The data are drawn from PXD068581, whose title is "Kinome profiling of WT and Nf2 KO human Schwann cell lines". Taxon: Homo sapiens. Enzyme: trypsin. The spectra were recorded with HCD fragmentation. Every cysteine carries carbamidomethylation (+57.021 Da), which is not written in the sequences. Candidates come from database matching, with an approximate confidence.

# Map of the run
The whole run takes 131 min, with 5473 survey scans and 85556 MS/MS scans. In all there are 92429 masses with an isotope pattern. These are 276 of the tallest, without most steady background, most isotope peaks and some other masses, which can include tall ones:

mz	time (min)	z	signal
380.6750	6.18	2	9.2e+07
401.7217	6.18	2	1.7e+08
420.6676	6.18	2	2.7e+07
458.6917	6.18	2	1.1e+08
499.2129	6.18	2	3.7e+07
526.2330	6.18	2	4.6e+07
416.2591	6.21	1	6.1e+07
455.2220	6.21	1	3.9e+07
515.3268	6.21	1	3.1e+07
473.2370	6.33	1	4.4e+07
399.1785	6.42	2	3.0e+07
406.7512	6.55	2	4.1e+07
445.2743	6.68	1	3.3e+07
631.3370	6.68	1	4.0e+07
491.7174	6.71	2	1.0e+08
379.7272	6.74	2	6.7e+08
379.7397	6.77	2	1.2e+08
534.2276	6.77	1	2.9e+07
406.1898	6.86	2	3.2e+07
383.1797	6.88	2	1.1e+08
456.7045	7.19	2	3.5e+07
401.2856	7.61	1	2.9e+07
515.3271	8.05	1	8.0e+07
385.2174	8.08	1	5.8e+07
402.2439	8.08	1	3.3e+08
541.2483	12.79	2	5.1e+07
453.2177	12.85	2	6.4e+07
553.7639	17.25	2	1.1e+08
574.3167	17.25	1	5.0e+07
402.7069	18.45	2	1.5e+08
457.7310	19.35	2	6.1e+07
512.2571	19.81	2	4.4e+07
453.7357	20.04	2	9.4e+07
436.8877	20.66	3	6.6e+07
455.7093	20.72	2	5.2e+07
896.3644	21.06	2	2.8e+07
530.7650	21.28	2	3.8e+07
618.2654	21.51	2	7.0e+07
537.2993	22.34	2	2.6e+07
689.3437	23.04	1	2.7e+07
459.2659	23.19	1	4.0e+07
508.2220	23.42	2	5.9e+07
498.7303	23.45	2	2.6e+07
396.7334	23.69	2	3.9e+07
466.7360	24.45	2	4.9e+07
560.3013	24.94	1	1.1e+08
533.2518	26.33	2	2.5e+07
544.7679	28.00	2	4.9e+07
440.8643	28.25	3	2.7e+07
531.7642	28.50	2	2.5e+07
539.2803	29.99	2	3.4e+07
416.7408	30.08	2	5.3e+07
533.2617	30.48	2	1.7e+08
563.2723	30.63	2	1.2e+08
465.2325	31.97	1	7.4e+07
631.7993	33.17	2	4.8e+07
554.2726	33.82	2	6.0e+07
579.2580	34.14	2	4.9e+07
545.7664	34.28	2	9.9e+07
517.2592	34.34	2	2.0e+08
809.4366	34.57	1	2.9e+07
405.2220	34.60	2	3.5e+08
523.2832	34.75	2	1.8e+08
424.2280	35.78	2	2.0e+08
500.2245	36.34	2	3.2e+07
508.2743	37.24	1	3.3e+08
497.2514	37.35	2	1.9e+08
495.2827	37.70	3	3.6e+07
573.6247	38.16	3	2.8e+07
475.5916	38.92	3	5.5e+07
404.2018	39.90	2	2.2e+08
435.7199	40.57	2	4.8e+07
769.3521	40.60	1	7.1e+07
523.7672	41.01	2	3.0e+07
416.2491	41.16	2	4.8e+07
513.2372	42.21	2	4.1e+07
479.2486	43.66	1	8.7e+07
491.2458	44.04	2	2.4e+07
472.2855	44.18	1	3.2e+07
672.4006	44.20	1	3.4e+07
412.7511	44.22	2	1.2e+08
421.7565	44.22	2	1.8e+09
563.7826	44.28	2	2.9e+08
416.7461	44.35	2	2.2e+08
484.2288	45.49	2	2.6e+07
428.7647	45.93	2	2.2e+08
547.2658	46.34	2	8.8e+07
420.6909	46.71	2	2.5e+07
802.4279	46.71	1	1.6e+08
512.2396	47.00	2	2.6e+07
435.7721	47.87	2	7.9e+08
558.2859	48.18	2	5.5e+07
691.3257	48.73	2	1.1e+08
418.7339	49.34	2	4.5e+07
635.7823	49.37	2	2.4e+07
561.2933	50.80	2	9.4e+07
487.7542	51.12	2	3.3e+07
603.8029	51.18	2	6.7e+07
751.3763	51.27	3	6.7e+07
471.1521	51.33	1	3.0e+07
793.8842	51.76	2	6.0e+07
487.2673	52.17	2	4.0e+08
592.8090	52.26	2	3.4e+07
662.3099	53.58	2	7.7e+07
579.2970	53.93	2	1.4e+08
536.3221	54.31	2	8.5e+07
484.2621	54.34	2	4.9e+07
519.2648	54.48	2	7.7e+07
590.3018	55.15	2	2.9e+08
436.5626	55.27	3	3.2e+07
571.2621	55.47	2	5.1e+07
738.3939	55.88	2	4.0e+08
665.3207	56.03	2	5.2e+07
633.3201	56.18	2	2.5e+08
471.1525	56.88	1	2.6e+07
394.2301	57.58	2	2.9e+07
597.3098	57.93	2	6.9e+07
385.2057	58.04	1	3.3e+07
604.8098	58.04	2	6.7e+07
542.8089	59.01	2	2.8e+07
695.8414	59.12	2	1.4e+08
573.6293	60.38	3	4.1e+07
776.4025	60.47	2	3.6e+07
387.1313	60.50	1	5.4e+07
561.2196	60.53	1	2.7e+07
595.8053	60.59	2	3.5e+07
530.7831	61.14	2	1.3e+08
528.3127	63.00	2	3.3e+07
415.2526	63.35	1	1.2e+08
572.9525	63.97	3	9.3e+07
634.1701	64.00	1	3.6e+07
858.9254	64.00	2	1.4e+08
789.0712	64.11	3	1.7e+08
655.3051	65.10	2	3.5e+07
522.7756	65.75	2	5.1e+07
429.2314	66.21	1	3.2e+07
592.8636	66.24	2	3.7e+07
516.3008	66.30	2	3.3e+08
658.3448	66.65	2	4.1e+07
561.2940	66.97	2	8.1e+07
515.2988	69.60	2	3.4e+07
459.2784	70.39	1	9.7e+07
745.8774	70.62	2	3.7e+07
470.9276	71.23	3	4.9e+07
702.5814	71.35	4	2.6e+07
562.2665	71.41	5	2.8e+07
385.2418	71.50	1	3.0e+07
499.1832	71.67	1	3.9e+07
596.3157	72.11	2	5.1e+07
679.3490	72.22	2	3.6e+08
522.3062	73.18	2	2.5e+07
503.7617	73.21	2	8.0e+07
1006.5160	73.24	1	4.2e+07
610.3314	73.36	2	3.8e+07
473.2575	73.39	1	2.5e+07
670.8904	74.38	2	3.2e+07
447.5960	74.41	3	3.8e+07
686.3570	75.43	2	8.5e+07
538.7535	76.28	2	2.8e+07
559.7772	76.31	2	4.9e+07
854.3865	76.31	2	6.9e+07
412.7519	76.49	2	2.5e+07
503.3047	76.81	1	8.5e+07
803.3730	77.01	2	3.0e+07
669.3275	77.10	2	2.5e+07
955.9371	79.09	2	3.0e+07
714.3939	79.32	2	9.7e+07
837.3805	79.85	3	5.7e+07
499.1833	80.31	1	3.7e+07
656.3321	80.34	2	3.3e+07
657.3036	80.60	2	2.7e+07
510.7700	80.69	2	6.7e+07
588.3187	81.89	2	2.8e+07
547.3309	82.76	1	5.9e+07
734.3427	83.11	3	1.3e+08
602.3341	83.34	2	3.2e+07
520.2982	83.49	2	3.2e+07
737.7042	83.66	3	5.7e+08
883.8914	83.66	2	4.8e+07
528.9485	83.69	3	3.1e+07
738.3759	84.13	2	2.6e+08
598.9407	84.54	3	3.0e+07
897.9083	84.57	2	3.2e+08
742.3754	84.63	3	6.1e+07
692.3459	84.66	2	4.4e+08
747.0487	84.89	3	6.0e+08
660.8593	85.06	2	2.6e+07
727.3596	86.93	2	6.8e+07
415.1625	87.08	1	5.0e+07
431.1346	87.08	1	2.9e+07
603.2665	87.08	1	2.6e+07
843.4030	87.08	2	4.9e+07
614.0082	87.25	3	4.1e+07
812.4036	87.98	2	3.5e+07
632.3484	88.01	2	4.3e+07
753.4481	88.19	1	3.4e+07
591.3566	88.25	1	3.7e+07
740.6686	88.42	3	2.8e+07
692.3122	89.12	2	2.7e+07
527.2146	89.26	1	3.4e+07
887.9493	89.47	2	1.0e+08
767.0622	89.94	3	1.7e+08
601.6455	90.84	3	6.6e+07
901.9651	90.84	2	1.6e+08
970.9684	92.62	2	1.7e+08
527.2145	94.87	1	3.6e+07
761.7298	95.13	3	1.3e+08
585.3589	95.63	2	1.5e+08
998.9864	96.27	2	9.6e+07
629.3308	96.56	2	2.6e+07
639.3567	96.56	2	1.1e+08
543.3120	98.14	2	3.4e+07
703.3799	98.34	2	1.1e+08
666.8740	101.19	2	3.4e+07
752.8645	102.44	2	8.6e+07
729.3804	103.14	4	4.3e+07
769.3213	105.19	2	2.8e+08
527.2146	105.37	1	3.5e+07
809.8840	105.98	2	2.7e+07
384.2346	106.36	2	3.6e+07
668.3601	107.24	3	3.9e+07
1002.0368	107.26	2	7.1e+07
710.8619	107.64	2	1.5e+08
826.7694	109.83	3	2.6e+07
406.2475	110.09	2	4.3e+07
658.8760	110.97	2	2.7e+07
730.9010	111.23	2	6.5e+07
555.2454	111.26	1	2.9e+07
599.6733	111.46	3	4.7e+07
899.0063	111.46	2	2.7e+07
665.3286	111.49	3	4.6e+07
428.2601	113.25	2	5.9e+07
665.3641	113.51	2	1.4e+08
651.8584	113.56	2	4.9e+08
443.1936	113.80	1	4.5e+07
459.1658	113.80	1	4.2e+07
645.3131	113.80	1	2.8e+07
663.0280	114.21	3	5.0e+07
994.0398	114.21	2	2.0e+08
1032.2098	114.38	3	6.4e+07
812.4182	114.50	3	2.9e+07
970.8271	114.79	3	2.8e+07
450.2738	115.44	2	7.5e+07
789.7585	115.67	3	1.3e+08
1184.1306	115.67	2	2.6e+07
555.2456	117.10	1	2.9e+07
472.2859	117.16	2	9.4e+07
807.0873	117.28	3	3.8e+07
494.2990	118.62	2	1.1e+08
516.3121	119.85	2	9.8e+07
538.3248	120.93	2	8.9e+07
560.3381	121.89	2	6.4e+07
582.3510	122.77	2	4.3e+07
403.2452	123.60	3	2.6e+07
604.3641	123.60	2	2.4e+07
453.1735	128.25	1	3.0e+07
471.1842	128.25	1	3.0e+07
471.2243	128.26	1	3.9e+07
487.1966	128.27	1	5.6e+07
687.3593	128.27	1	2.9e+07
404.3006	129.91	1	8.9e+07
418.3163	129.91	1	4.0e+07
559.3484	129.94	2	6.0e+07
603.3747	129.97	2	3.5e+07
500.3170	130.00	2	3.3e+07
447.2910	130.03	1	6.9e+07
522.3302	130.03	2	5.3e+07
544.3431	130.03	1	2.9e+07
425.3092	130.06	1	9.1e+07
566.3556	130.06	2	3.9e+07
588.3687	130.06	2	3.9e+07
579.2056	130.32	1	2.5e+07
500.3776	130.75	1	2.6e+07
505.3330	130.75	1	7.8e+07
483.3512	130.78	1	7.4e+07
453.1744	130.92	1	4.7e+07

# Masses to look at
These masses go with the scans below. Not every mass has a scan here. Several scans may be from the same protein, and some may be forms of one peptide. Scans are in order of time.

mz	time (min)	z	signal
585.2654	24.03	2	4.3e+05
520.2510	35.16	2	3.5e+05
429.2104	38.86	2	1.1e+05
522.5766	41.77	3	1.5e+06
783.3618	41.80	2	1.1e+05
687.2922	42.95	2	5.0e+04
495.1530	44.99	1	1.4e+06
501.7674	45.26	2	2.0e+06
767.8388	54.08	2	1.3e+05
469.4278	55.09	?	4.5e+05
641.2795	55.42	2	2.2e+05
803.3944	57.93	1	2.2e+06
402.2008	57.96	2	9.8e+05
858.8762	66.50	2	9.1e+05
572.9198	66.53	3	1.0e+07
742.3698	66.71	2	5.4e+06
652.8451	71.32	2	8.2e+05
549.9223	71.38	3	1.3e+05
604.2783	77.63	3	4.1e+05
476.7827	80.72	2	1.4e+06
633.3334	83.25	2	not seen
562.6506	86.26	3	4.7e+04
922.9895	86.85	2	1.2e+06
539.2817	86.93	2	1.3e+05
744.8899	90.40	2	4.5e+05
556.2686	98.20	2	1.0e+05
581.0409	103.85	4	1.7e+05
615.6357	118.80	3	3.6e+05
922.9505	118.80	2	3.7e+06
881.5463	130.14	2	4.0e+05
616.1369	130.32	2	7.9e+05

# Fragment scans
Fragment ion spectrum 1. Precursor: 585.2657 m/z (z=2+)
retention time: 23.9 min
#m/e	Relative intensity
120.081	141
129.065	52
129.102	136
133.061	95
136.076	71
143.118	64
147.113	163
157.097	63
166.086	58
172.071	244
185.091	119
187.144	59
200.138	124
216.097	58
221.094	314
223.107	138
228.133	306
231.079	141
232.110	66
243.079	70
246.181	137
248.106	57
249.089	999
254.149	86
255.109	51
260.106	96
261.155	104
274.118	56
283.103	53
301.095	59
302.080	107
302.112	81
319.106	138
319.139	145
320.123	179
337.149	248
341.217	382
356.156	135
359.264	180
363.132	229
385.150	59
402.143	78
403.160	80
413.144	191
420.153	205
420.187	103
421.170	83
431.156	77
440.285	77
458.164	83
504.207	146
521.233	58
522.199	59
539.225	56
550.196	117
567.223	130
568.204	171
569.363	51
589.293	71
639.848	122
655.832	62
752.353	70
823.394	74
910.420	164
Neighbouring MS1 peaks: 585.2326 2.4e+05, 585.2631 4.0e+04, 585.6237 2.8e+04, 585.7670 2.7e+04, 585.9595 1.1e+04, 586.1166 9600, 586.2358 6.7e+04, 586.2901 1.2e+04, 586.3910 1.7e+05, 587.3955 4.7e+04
Identified fragments: 129.10: y1-H2O, 136.08: Imm-Y, 147.11: y1, 232.11: a2, 260.11: b2, 261.16: y2, 319.14: a3, 589.29: y5, 752.35: y6, 823.39: y7, 910.42: y8
Sequences that fit:
  VCSAYDNVNK	fairly high, 90%
Protein: Mitogen-activated protein kinase 1 (MAPK1, P28482)

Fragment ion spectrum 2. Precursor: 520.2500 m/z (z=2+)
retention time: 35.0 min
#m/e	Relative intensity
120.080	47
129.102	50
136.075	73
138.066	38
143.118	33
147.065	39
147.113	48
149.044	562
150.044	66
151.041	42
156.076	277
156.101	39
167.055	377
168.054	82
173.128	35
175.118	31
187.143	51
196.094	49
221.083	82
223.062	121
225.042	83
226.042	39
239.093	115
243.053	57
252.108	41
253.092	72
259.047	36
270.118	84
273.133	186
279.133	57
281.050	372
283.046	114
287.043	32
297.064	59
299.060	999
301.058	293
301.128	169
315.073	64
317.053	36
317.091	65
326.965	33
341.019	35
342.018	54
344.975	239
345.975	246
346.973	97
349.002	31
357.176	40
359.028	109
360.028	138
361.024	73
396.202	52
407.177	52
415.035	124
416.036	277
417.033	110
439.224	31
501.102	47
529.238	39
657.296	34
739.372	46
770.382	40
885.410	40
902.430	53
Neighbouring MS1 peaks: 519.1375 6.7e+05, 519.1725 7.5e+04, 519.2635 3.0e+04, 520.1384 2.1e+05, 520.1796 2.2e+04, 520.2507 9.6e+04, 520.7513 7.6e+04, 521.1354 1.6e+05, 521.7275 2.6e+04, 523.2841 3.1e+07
Identified fragments: 136.08: Imm-Y, 138.07: y1-H2O, 156.08: y1, 252.11: y2-H2O, 253.09: y2-NH3, 270.12: y2, 273.13: a2, 301.13: b2, 396.20: b3-H2O, 529.24: b4, 657.30: b5, 739.37: y6, 770.38: b6, 885.41: y7-NH3, 902.43: y7
Sequences that fit:
  HYLDQLNH	high, 99%
Protein: Mitogen-activated protein kinase 1 (MAPK1, P28482) (or a close relative)

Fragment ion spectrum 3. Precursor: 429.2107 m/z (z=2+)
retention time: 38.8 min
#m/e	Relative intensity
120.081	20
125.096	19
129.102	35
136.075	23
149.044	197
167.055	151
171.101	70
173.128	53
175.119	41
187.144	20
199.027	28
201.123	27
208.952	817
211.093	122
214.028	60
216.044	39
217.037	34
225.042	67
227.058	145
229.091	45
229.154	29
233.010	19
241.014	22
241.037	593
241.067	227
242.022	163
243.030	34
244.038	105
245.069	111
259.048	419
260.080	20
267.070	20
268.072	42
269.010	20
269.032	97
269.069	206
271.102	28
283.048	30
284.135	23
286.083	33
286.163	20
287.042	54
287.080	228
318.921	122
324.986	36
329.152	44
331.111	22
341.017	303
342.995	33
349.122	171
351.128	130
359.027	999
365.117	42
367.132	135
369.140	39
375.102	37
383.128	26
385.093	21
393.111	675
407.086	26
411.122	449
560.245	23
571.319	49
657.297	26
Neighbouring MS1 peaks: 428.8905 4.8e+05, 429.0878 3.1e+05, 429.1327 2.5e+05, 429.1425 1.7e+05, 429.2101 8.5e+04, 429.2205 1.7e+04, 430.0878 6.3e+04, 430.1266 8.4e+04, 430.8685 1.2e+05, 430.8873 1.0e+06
Identified fragments: none made
Sequences that fit: not identified

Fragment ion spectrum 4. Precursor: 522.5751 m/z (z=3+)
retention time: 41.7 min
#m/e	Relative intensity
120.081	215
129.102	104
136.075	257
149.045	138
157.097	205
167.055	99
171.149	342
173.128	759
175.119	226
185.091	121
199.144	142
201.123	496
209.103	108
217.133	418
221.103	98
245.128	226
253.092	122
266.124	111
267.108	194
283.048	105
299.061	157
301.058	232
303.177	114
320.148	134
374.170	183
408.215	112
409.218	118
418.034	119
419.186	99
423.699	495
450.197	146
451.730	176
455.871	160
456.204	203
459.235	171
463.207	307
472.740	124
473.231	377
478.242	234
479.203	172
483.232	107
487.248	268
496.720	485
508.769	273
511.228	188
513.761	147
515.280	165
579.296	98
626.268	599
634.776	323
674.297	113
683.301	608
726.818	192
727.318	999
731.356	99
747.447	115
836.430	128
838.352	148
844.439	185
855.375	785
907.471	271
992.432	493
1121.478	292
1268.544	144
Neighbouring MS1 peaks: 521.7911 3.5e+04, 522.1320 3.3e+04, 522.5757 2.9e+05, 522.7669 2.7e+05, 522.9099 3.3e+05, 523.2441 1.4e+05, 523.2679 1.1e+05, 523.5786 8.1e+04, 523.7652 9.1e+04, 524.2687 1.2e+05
Identified fragments: 120.08: Imm-F, 136.08: Imm-Y, 157.10: internal-SP-CO, 173.13: a2, 175.12: y1, 185.09: internal-SP, 201.12: b2, 217.13: internal-PF-CO, 245.13: internal-PF, 266.12: internal-HQ, 267.11: internal-EH, 303.18: y2, 374.17: internal-PFE, 419.19: y6-H2O²⁺, 455.87: y10³⁺, 456.20: y10³⁺ M+1, 463.21: y3, 496.72: y7²⁺, 511.23: internal-PFEH, 626.27: y4, 634.78: y9²⁺, 674.30: y10-H2O²⁺, 683.30: y10²⁺, 726.82: y11²⁺, 727.32: y5, 838.35: y6-NH3, 855.38: y6, 992.43: y7, 1121.48: y8, 1268.54: y9
Sequences that fit:
  ISPFEHQTYCQR	high, 99%
Protein: Mitogen-activated protein kinase 1 (MAPK1, P28482) (or a close relative)

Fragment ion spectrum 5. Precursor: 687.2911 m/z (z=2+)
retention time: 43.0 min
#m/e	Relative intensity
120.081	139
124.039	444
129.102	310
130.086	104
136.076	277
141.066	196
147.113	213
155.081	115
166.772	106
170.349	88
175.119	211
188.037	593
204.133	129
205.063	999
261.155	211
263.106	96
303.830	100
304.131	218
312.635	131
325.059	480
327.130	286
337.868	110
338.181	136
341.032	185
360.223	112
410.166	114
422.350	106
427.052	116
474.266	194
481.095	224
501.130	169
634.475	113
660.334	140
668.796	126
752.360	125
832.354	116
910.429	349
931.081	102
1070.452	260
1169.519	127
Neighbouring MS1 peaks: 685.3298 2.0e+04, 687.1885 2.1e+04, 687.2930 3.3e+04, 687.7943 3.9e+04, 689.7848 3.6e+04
Against scan 1, this peptide measures about 204.05 Da heavier. Shared peaks include scan 1's y1, y2, y6 and y8.
Identified fragments: 129.10: y1-H2O, 130.09: y1-NH3, 136.08: Imm-Y, 141.07: b2-CH4SO, 147.11: y1, 205.06: b2, 261.16: y2, 304.13: b3, 360.22: y3, 474.27: y4, 752.36: y6, 910.43: y8, 1070.45: y9, 1169.52: y10
Sequences that fit:
  GM[Oxidation]VCSAYDNVNK	high, 99%
Protein: Mitogen-activated protein kinase 1 (MAPK1, P28482)

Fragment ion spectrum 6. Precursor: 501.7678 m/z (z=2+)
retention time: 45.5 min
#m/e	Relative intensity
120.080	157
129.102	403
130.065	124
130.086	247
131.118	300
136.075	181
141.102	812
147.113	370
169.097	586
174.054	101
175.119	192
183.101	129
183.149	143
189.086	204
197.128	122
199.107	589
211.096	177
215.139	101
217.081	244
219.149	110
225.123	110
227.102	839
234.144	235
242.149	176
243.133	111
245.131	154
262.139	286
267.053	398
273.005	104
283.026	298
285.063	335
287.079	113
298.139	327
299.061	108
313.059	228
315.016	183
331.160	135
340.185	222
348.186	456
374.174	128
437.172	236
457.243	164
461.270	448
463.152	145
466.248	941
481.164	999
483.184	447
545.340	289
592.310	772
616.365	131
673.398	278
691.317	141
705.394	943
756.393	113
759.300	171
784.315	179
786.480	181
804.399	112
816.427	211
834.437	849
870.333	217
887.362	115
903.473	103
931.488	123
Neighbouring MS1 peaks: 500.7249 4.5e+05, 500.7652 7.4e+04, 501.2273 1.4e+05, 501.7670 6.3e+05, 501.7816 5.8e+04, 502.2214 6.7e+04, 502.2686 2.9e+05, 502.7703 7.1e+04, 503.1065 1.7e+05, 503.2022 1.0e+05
Identified fragments: 129.10: y1-H2O, 130.09: y1-NH3, 141.10: a2, 147.11: y1, 169.10: b2, 199.11: internal-PE-CO, 215.14: internal-EI-CO, 225.12: internal-EI-H2O, 227.10: internal-PE, 234.14: y2, 243.13: internal-EI, 245.13: internal-IM, 298.14: b3, 331.16: y3-NH3, 340.19: internal-PEI, 348.19: y3, 374.17: internal-EIM, 457.24: y8-H2O²⁺, 461.27: y4, 466.25: y8²⁺, 592.31: y5, 705.39: y6, 816.43: y7-H2O, 834.44: y7, 931.49: y8
Sequences that fit:
  APEIMLNSK	high, 99%
Protein: Mitogen-activated protein kinase 1 (MAPK1, P28482) (or a close relative)

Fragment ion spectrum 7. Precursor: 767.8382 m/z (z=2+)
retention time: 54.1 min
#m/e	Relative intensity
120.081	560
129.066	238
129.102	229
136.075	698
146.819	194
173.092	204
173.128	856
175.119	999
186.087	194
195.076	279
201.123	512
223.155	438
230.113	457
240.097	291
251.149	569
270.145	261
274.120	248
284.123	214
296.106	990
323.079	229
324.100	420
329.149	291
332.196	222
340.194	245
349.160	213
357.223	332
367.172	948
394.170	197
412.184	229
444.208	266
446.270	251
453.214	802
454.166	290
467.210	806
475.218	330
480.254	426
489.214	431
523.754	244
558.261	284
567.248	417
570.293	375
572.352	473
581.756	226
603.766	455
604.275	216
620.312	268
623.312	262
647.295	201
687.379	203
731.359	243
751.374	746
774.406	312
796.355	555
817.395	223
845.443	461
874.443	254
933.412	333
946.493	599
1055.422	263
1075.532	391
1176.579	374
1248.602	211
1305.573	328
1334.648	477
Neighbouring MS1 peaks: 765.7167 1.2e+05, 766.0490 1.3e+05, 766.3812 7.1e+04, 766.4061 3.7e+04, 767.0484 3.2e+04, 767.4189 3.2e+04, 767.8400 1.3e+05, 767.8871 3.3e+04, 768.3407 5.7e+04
Identified fragments: 120.08: Imm-F, 136.08: Imm-Y, 230.11: b2, 329.15: y2, 349.16: b3-H2O, 367.17: b3, 454.17: internal-SNDH, 467.21: b8²⁺, 480.25: b4, 523.75: b9²⁺, 603.77: b10²⁺, 796.36: b7, 933.41: b8, 1055.42: y8, 1305.57: y10
Sequences that fit:
  TQHLSNDHICYF	high, 99%
Protein: Mitogen-activated protein kinase 1 (MAPK1, P28482)

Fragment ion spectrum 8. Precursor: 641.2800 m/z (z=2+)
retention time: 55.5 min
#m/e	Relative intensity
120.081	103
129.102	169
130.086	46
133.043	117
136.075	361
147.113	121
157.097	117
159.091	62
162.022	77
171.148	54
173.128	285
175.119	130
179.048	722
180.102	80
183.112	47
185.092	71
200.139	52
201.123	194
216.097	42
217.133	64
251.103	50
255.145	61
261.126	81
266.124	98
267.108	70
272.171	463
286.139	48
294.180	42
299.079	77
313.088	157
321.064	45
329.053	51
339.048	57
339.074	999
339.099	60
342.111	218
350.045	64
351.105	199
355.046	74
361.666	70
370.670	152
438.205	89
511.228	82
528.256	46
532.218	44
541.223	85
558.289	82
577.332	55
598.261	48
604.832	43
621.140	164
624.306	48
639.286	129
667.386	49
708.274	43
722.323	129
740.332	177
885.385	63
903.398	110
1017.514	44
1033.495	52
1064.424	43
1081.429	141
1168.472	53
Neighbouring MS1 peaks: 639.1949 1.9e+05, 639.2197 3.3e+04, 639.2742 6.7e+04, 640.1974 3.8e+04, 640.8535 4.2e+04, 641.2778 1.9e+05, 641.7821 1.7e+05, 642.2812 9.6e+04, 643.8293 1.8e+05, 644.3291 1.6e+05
Compared with scan 4, the neutral mass is about 284.16 Da lighter. Shared peaks include that scan's b2. Moved by the same mass, divided by the ion's charge: that scan's y3 to 179.05 (y1 here), y4 to 342.11 (y2 here), y7 to 708.27 (y5 here), y10²⁺ to 541.22 (y8²⁺ here).
Identified fragments: 120.08: Imm-F, 133.04: Imm-C(cam), 136.08: Imm-Y, 173.13: a2, 179.05: y1, 183.11: b2-H2O, 201.12: b2, 342.11: y2, 511.23: internal-PFEH, 532.22: y8-H2O²⁺, 541.22: y8²⁺, 639.29: internal-PFEHQ, 708.27: y5, 740.33: internal-PFEHQT, 1081.43: y8, 1168.47: y9
Sequences that fit:
  ISPFEHQTYC	high, 99%
Protein: Mitogen-activated protein kinase 1 (MAPK1, P28482) (or a close relative)

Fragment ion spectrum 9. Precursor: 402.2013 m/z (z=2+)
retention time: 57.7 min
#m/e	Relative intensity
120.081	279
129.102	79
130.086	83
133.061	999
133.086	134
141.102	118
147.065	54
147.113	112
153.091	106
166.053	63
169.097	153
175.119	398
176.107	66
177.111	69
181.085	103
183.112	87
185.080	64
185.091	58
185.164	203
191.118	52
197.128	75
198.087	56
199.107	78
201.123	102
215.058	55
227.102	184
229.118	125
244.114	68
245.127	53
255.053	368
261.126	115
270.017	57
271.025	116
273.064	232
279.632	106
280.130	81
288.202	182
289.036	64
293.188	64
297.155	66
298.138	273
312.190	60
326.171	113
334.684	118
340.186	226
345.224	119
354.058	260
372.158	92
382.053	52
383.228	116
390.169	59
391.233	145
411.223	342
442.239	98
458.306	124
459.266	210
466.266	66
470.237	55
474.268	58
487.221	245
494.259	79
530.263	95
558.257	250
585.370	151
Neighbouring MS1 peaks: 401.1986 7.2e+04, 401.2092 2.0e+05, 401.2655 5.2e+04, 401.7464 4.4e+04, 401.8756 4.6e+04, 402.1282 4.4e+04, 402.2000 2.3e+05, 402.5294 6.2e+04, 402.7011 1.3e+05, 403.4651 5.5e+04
Identified fragments: 133.06: y1, 141.10: a2, 169.10: b2, 229.12: y2-NH3, 280.13: b3-H2O, 298.14: b3, 340.19: internal-PEI, 372.16: internal-EIM[Oxidation]-H2O, 383.23: a4, 390.17: internal-EIM[Oxidation], 411.22: b4, 487.22: internal-PEIM[Oxidation], 494.26: b5-CH4SO, 530.26: a5, 558.26: b5
Sequences that fit:
  APEIM[Oxidation]LN	high, 98%
Protein: Mitogen-activated protein kinase 1 (MAPK1, P28482) (or a close relative)

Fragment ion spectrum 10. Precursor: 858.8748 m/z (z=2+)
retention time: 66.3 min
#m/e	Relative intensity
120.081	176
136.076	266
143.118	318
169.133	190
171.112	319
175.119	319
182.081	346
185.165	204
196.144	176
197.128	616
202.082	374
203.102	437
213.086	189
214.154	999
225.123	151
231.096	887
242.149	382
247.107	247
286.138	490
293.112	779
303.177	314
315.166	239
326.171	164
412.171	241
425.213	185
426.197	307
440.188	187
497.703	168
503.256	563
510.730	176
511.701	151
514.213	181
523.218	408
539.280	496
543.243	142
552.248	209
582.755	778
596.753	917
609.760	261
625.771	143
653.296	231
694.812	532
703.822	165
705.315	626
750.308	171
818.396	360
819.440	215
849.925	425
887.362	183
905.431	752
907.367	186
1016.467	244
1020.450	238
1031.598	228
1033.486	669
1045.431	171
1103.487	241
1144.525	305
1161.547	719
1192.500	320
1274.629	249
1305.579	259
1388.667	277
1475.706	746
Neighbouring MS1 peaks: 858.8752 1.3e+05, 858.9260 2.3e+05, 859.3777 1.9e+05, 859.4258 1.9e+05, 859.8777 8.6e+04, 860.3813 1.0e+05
Identified fragments: 120.08: Imm-F, 136.08: Imm-Y, 143.12: a2, 171.11: b2, 182.08: y1, 286.14: b3, 293.11: y2-H2O, 412.17: y3, 514.21: b10-H2O²⁺, 523.22: b10²⁺, 596.75: b11²⁺, 653.30: b12²⁺, 694.81: b13-H2O²⁺, 703.82: b13²⁺, 750.31: b7, 887.36: b8, 1045.43: b10, 1192.50: b11, 1305.58: b12
Sequences that fit:
  VADPDHDHTGFLTEY	high, 99%
Protein: Mitogen-activated protein kinase 1 (MAPK1, P28482)

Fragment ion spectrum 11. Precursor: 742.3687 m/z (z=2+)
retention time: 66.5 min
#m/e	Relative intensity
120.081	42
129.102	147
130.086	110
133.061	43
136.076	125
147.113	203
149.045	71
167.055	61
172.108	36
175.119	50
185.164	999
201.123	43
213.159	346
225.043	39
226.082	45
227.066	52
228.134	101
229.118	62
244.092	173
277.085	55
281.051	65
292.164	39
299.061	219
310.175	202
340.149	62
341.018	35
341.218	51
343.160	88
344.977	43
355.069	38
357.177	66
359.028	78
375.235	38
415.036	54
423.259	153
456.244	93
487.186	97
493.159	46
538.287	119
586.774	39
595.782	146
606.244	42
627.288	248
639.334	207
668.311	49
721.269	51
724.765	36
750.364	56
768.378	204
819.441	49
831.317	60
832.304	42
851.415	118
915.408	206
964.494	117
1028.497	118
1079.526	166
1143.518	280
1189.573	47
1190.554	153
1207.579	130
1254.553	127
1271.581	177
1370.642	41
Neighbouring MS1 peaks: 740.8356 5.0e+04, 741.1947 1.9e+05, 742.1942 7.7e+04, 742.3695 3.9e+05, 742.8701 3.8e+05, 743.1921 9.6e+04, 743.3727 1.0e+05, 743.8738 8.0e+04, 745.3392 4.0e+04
Identified fragments: 129.10: y1-H2O, 130.09: y1-NH3, 136.08: Imm-Y, 147.11: y1, 185.16: a2, 201.12: internal-DL-CO, 213.16: b2, 228.13: internal-VQ, 229.12: internal-DL, 244.09: internal-QD, 277.09: internal-M[Oxidation]E, 292.16: y2-H2O, 310.18: y2, 341.22: b3, 343.16: internal-VQD, 357.18: internal-QDL, 423.26: y3, 456.24: b4, 493.16: internal-M[Oxidation]ETD, 538.29: y4, 627.29: y10-H2O²⁺, 639.33: y5, 750.36: y6-H2O, 768.38: y6, 851.42: y7-CH4SO, 915.41: y7, 964.49: y8-CH4SO, 1028.50: y8, 1079.53: y9-CH4SO, 1143.52: y9, 1207.58: y10-CH4SO, 1254.55: y10-NH3, 1271.58: y10, 1370.64: y11
Sequences that fit:
  IVQDLM[Oxidation]ETDLYK	high, 99%
Protein: Mitogen-activated protein kinase 1 (MAPK1, P28482) (or a close relative)

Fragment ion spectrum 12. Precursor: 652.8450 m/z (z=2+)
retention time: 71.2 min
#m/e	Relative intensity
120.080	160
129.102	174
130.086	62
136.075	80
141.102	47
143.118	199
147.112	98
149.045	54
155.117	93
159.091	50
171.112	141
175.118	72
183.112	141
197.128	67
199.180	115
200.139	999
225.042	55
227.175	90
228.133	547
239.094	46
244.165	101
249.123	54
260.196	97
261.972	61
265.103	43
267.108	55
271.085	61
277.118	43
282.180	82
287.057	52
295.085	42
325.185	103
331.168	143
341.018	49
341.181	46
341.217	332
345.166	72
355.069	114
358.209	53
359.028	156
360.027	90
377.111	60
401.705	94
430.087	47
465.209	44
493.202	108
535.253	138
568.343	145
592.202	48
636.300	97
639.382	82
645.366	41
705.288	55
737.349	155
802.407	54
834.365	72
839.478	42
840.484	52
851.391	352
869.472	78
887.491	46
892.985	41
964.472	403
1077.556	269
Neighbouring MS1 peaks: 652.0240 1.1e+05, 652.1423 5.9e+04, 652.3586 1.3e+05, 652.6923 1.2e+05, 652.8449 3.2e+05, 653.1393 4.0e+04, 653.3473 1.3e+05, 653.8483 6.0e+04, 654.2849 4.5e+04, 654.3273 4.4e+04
Identified fragments: 129.10: y1-H2O, 130.09: y1-NH3, 147.11: y1, 199.18: internal-LL-CO, 200.14: a2, 227.18: internal-LL, 228.13: b2, 260.20: y2, 341.22: b3, 377.11: internal-TCD, 535.25: y4, 568.34: b5, 636.30: y5, 737.35: y6, 834.37: y7-NH3, 851.39: y7, 964.47: y8, 1077.56: y9
Sequences that fit:
  NLLLNTTCDLK	low, 50%
  NLLINTTCDLK	low, 50%
Protein: Mitogen-activated protein kinase 1 (MAPK1, P28482) (or a close relative)

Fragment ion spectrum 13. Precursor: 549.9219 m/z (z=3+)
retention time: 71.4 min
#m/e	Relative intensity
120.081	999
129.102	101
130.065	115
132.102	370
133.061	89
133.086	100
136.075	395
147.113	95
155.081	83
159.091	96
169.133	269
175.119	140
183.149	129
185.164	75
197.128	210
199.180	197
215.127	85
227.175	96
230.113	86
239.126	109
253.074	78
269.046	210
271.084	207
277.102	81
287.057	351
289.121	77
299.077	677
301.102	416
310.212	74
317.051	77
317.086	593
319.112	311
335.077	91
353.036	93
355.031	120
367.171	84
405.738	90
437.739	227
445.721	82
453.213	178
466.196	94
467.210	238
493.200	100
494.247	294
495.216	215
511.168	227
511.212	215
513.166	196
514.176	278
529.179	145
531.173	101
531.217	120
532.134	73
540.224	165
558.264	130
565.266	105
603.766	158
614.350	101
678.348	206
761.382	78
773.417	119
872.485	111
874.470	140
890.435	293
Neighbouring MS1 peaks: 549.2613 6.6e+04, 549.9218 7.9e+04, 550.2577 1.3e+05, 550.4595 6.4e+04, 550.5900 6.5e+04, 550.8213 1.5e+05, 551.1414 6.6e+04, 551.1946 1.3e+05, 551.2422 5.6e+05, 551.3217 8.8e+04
Relative to scan 7, the neutral mass is about 113.08 Da heavier. Recurring here: that scan's b2, b3, b8²⁺ and b10²⁺.
Identified fragments: 120.08: Imm-F, 132.10: y1, 136.08: Imm-Y, 230.11: b2, 367.17: b3, 467.21: b8²⁺, 603.77: b10²⁺
Sequences that fit:
  TQHLSNDHICYFL	low, 55%
Protein: Mitogen-activated protein kinase 1 (MAPK1, P28482), if the peptide is right

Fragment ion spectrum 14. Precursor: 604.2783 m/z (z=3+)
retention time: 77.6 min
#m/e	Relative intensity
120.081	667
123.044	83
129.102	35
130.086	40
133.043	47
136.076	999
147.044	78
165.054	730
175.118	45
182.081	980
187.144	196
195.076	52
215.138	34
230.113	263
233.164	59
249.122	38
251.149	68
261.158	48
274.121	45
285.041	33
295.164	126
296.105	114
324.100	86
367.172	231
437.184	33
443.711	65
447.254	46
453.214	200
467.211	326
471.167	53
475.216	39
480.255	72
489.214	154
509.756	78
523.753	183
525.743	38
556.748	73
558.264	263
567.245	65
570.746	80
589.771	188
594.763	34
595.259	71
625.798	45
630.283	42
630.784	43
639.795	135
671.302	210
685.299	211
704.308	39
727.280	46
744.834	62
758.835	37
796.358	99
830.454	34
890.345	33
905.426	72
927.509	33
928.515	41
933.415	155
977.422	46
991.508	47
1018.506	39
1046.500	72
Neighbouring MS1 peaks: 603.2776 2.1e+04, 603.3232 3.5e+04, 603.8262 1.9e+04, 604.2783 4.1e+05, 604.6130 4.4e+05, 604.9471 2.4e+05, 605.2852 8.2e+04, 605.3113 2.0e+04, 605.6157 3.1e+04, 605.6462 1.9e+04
Relative to scan 7, this peptide measures about 276.15 Da heavier. The peaks in common include that scan's b2, b3, b4, b7, b8, b8²⁺ and b9²⁺.
Identified fragments: 120.08: Imm-F, 133.04: Imm-C(cam), 136.08: Imm-Y, 182.08: y1, 230.11: b2, 233.16: internal-FL-CO, 251.15: internal-HL, 261.16: internal-FL, 274.12: internal-IC, 295.16: y2, 296.11: internal-CY-CO, 324.10: internal-CY, 367.17: b3, 437.18: internal-ICY, 467.21: b8²⁺, 471.17: internal-CYF, 480.26: b4, 523.75: b9²⁺, 556.75: y8-H2O²⁺, 594.76: b10-H2O²⁺, 595.26: b10-NH3²⁺, 685.30: b11²⁺, 758.84: b12²⁺, 796.36: b7, 905.43: a8, 933.42: b8, 1018.51: a9, 1046.50: b9
Sequences that fit:
  TQHLSNDHICYFLY	high, 99%
Protein: Mitogen-activated protein kinase 1 (MAPK1, P28482)

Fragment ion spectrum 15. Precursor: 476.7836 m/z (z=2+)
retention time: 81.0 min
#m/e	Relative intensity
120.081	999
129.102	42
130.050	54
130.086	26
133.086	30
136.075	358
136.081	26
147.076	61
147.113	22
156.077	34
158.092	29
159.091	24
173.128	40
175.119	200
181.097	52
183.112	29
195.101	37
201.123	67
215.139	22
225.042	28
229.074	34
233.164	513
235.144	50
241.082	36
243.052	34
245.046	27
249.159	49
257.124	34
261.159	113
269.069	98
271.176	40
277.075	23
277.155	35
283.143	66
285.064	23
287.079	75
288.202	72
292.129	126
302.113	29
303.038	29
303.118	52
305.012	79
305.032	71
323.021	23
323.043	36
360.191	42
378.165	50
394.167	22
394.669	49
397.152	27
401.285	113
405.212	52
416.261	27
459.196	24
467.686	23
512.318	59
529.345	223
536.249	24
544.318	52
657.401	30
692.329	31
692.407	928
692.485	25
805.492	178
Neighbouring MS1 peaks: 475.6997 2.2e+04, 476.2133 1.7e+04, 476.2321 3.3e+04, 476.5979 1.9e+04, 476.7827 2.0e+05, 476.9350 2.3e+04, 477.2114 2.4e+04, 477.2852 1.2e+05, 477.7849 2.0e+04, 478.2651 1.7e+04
Identified fragments: 120.08: Imm-F, 136.08: Imm-Y, 158.09: y1-NH3, 175.12: y1, 233.16: a2, 249.16: internal-LY-CO, 261.16: b2, 271.18: y2-NH3, 277.16: internal-LY, 288.20: y2, 292.13: internal-YQ, 401.29: y3, 405.21: internal-LYQ, 512.32: y4-NH3, 529.35: y4, 692.41: y5, 805.49: y6
Sequences that fit:
  FLYQILR	high, 99%
Protein: Mitogen-activated protein kinase 1 (MAPK1, P28482) (or a close relative)

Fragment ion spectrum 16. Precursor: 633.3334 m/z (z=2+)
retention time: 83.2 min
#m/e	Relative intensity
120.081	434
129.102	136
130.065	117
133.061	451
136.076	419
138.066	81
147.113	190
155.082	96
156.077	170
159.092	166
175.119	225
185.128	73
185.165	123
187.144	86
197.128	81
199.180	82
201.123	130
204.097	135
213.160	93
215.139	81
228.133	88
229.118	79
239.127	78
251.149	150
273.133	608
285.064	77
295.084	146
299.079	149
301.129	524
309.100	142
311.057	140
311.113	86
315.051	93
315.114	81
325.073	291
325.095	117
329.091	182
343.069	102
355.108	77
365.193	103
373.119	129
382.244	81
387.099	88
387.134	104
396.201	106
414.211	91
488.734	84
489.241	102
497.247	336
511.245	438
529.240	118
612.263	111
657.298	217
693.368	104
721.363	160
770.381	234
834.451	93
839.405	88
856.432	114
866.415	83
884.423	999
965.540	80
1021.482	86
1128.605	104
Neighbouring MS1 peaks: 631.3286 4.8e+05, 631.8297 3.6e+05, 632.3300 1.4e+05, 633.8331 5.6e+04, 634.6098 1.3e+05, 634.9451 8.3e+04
Against scan 2, the neutral mass is about 226.17 Da heavier. The peaks in common include scan 2's b2, b4, b5 and b6. Shifted by that mass: that scan's y1 to 382.24 (y3 here), y6 to 965.54 (y8 here), y7 to 1128.61 (y9 here).
Identified fragments: 136.08: Imm-Y, 273.13: a2, 301.13: b2, 365.19: internal-LNH, 382.24: y3, 396.20: b3-H2O, 414.21: b3, 511.25: b8²⁺, 529.24: b4, 657.30: b5, 770.38: b6, 834.45: y7-H2O, 856.43: a7, 866.42: b7-H2O, 884.42: b7, 965.54: y8, 1021.48: b8, 1128.61: y9
Sequences that fit:
  HYLDQLNHIL	high, 99%
Protein: Mitogen-activated protein kinase 1 (MAPK1, P28482) (or a close relative)

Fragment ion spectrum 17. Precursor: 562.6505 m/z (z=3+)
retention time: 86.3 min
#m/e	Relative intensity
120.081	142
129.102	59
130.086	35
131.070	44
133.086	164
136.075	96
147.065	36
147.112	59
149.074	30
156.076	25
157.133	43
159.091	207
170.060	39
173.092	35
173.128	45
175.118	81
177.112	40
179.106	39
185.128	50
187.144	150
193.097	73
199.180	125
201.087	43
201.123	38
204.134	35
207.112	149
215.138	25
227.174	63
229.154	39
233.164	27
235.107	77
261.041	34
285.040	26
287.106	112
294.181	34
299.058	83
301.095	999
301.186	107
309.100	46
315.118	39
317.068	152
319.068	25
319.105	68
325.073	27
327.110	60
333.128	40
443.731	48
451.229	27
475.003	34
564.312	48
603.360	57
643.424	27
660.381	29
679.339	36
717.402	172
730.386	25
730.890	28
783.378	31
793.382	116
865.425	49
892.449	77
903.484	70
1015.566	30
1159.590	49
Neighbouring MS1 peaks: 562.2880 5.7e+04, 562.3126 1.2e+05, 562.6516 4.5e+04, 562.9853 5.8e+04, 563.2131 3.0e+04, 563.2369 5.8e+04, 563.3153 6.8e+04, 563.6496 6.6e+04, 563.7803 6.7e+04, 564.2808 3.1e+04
Identified fragments: 120.08: Imm-F, 129.10: y1-H2O, 130.09: y1-NH3, 147.11: y1, 199.18: a2, 204.13: y2, 227.17: b2, 301.19: y3, 730.39: y13²⁺, 730.89: y13²⁺ M+1, 1015.57: y9
Sequences that fit:
  ILAEMLSNRPIFPGK	medium, 70%
Protein: Mitogen-activated protein kinase 1 (MAPK1, P28482) (or a close relative), if the peptide is right

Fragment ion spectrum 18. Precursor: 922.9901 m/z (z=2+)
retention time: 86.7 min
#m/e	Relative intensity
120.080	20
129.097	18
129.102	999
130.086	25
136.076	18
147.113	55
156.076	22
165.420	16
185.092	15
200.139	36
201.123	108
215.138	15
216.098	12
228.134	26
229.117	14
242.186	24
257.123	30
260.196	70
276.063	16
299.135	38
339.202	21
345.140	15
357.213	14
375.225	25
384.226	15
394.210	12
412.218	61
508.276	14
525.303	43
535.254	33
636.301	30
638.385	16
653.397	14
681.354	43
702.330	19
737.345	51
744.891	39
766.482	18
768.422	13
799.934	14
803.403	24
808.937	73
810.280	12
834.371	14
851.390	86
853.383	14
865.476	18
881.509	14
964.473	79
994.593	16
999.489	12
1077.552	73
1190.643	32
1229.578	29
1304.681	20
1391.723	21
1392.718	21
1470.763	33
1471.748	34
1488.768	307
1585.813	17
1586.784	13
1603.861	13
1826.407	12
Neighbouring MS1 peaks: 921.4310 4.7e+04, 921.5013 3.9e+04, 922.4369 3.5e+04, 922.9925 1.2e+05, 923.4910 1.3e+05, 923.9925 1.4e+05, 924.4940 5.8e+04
Identified fragments: 129.10: y1-H2O, 130.09: y1-NH3, 147.11: y1, 185.09: internal-PS, 200.14: internal-NL-CO, 201.12: a2, 216.10: internal-NT, 228.13: internal-NL, 229.12: b2, 242.19: y2-H2O, 260.20: y2, 276.06: internal-CD, 299.14: internal-PSN, 339.20: b3-H2O, 357.21: b3, 375.23: y3, 412.22: internal-PSNL, 525.30: internal-PSNLL, 535.25: y4, 636.30: y5, 638.39: internal-PSNLLL, 737.35: y6, 744.89: y13²⁺, 768.42: b7, 799.93: y14-H2O²⁺, 808.94: y14²⁺, 834.37: y7-NH3, 851.39: y7, 865.48: y15²⁺, 881.51: b8, 964.47: y8, 994.59: b9, 1077.55: y9, 1190.64: y10, 1304.68: y11, 1391.72: y12, 1392.72: y12 M+1, 1470.76: b13, 1471.75: y13-NH3, 1488.77: y13
Sequences that fit:
  DLKPSNLLLNTTCDLK	low, 50%
  DLKPSNLLINTTCDLK	low, 50%
Protein: Mitogen-activated protein kinase 1 (MAPK1, P28482) (or a close relative)

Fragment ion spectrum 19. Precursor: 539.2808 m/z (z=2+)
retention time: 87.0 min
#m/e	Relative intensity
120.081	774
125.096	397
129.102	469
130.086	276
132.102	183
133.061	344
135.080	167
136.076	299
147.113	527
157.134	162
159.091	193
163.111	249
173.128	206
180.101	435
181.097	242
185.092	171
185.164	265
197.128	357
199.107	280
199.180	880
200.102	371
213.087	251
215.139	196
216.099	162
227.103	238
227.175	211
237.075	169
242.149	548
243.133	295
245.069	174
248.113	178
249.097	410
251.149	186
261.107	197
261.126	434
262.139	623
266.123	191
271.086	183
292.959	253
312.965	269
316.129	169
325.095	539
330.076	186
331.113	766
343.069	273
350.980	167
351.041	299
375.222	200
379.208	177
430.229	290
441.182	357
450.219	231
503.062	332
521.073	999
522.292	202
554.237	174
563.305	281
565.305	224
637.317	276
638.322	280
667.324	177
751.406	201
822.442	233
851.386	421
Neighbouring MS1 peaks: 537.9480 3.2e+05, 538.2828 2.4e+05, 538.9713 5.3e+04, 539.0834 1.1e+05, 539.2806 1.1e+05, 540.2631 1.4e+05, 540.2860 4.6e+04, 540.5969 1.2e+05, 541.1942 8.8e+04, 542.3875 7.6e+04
Identified fragments: 129.10: y1-H2O, 130.09: y1-NH3, 147.11: y1, 199.18: a2, 227.18: b2, 375.22: y3, 851.39: y7
Sequences that fit:
  LLNTTCDLK	very low, 15%
  LINTTCDLK	very low, 15%
Protein: Mitogen-activated protein kinase 1 (MAPK1, P28482) (or a close relative), if the peptide is right

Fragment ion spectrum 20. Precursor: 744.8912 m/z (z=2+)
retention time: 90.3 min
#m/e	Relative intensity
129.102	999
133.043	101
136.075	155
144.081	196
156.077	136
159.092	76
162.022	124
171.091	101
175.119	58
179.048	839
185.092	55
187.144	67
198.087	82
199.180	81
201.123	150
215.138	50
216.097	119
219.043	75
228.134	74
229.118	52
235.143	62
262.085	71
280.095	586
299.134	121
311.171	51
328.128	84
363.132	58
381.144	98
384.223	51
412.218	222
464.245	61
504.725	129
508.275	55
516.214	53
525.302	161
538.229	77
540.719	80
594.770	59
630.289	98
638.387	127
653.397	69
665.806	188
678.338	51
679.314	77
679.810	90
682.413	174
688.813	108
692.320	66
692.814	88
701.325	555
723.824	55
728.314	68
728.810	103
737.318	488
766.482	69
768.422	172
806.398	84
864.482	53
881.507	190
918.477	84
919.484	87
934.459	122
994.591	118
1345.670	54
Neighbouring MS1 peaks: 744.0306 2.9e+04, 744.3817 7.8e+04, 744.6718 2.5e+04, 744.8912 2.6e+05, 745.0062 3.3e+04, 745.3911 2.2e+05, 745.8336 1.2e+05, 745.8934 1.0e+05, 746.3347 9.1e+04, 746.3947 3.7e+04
Identified fragments: 133.04: Imm-C(cam), 179.05: y1, 201.12: a2, 229.12: b2, 262.09: y2-H2O, 280.10: y2, 299.13: internal-PSN, 363.13: y3-H2O, 381.14: y3, 412.22: internal-PSNL, 525.30: internal-PSNLL, 638.39: internal-PSNLLL, 768.42: b7, 864.48: b8-NH3, 881.51: b8, 994.59: b9
Sequences that fit:
  DLKPSNLLLNTTC	low, 50%
  DLKPSNLLINTTC	low, 50%
Protein: Mitogen-activated protein kinase 1 (MAPK1, P28482) (or a close relative)

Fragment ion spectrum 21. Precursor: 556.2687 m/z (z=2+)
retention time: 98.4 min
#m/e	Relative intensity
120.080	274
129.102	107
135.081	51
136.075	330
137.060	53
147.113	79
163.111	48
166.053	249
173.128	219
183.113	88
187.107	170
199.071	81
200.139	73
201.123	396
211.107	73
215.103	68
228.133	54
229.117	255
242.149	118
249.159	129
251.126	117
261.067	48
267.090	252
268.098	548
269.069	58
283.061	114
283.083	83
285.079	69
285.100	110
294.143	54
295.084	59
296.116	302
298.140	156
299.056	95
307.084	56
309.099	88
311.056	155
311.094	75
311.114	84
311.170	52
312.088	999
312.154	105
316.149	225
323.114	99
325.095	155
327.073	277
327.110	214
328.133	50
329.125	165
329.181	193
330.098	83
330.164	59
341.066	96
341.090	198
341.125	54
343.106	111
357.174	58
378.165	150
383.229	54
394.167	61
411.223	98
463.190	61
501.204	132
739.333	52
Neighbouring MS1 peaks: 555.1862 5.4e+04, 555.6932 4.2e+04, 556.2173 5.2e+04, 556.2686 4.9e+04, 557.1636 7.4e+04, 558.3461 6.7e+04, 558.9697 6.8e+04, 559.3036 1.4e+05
Identified fragments: none made
Sequences that fit: no reliable match

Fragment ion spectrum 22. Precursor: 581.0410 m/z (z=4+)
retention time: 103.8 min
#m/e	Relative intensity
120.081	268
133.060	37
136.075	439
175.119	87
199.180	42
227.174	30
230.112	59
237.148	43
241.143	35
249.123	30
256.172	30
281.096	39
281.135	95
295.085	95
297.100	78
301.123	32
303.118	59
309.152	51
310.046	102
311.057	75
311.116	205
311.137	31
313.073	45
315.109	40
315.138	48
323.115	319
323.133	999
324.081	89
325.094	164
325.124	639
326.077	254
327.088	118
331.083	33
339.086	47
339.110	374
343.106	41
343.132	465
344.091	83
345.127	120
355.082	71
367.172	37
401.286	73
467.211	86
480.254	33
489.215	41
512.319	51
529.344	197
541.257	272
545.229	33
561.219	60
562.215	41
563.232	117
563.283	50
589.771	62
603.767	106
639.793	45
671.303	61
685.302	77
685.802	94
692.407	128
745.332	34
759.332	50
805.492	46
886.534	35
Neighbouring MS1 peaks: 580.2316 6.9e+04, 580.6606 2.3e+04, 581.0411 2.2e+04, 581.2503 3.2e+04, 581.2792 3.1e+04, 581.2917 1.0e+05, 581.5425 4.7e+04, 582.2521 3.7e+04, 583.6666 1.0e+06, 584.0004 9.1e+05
Relative to scan 14, the neutral mass is about 510.32 Da heavier. The peaks in common include that scan's b2, b3, b4, b8²⁺ and b11²⁺. Shifted by that mass: scan 14's y1 to 692.41 (y5 here), y2 to 805.49 (y6 here).
Identified fragments: 120.08: Imm-F, 136.08: Imm-Y, 175.12: y1, 230.11: b2, 367.17: b3, 401.29: y3, 467.21: b8²⁺, 480.25: b4, 512.32: y4-NH3, 529.34: y4, 603.77: b10²⁺, 685.30: b11²⁺, 685.80: b11²⁺ M+1, 692.41: y5, 805.49: y6
Sequences that fit:
  TQHLSNDHICYFLYQILR	high, 99%
Protein: Mitogen-activated protein kinase 1 (MAPK1, P28482)

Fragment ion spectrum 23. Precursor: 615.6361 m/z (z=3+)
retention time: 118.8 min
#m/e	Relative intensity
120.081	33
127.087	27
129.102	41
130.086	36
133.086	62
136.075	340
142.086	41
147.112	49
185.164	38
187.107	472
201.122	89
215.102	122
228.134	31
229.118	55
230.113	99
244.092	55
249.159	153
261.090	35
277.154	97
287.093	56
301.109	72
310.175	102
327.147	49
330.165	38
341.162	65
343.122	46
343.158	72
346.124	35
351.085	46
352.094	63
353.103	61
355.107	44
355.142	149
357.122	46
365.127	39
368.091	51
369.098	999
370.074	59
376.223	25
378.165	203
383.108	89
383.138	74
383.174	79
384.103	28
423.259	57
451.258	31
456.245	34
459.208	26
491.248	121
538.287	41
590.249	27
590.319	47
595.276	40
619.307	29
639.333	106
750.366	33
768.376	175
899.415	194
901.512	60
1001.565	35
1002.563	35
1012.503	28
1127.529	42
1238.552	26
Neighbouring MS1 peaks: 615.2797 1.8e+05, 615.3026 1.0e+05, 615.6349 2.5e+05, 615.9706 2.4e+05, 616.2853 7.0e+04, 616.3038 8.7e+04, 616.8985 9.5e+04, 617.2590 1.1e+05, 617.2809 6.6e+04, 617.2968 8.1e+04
Against scan 11, this peptide measures about 361.16 Da heavier. Recurring here: that scan's y1, y2, y3, y4, y5 and y6.
Identified fragments: 129.10: y1-H2O, 130.09: y1-NH3, 136.08: Imm-Y, 147.11: y1, 187.11: a2, 215.10: b2, 310.18: y2, 330.17: internal-TDL, 343.16: internal-VQD, 346.12: internal-ETD, 376.22: internal-VYI, 378.17: b3, 423.26: y3, 456.25: internal-IVQD, 459.21: internal-ETDL, 491.25: b4, 538.29: y4, 590.32: b5, 639.33: y5, 750.37: y6-H2O, 768.38: y6, 899.42: y7, 1012.50: y8, 1127.53: y9, 1238.55: y10-NH3
Sequences that fit:
  DVYIVQDLMETDLYK	high, 99%
Protein: Mitogen-activated protein kinase 1 (MAPK1, P28482) (or a close relative)

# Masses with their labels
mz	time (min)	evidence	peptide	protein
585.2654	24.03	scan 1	VCSAYDNVNK	MAPK1
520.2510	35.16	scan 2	HYLDQLNH	MAPK1 (or a close relative)
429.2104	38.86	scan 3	unknown	-
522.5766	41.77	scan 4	ISPFEHQTYCQR	MAPK1 (or a close relative)
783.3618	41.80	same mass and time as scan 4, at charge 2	ISPFEHQTYCQR	MAPK1 (or a close relative)
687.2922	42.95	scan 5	GM[Oxidation]VCSAYDNVNK	MAPK1
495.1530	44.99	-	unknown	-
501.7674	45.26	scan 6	APEIMLNSK	MAPK1 (or a close relative)
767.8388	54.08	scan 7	TQHLSNDHICYF	MAPK1
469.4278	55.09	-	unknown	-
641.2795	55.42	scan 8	ISPFEHQTYC	MAPK1 (or a close relative)
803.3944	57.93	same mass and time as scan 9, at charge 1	APEIM[Oxidation]LN	MAPK1 (or a close relative)
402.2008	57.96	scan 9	APEIM[Oxidation]LN	MAPK1 (or a close relative)
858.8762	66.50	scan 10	VADPDHDHTGFLTEY	MAPK1
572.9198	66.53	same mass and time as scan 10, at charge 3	VADPDHDHTGFLTEY	MAPK1
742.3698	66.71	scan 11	IVQDLM[Oxidation]ETDLYK	MAPK1 (or a close relative)
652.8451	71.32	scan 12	NLLLNTTCDLK (I or L uncertain)	MAPK1 (or a close relative)
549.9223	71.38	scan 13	TQHLSNDHICYFL (uncertain)	MAPK1, if the peptide is right
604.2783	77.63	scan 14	TQHLSNDHICYFLY	MAPK1
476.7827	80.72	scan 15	FLYQILR	MAPK1 (or a close relative)
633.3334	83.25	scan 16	HYLDQLNHIL	MAPK1 (or a close relative)
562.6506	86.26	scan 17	ILAEMLSNRPIFPGK (uncertain)	MAPK1 (or a close relative), if the peptide is right
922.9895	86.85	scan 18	DLKPSNLLLNTTCDLK (I or L uncertain)	MAPK1 (or a close relative)
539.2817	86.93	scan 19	LLNTTCDLK (only a guess)	MAPK1 (or a close relative), if the peptide is right
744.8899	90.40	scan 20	DLKPSNLLLNTTC (I or L uncertain)	MAPK1 (or a close relative)
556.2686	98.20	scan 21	unknown	-
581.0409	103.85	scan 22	TQHLSNDHICYFLYQILR	MAPK1
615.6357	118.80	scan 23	DVYIVQDLMETDLYK	MAPK1 (or a close relative)
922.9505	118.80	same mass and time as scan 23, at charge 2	DVYIVQDLMETDLYK	MAPK1 (or a close relative)
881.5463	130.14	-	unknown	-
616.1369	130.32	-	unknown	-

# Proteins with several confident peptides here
- Scans 1, 2, 4, 5, 6, 7, 8, 9, 10, 11, 12, 14, 15, 16, 18, 20, 22 and 23: 18 peptides of Mitogen-activated protein kinase 1 (MAPK1, P28482). These scans cover residues 37-48, 56-67, 100-114, 118-135, 149-164, 173-187, 195-203 and 232-241 of its 360 residues. 12 of the peptides could also come from a close relative. Scans 13, 17 and 19 may belong here too.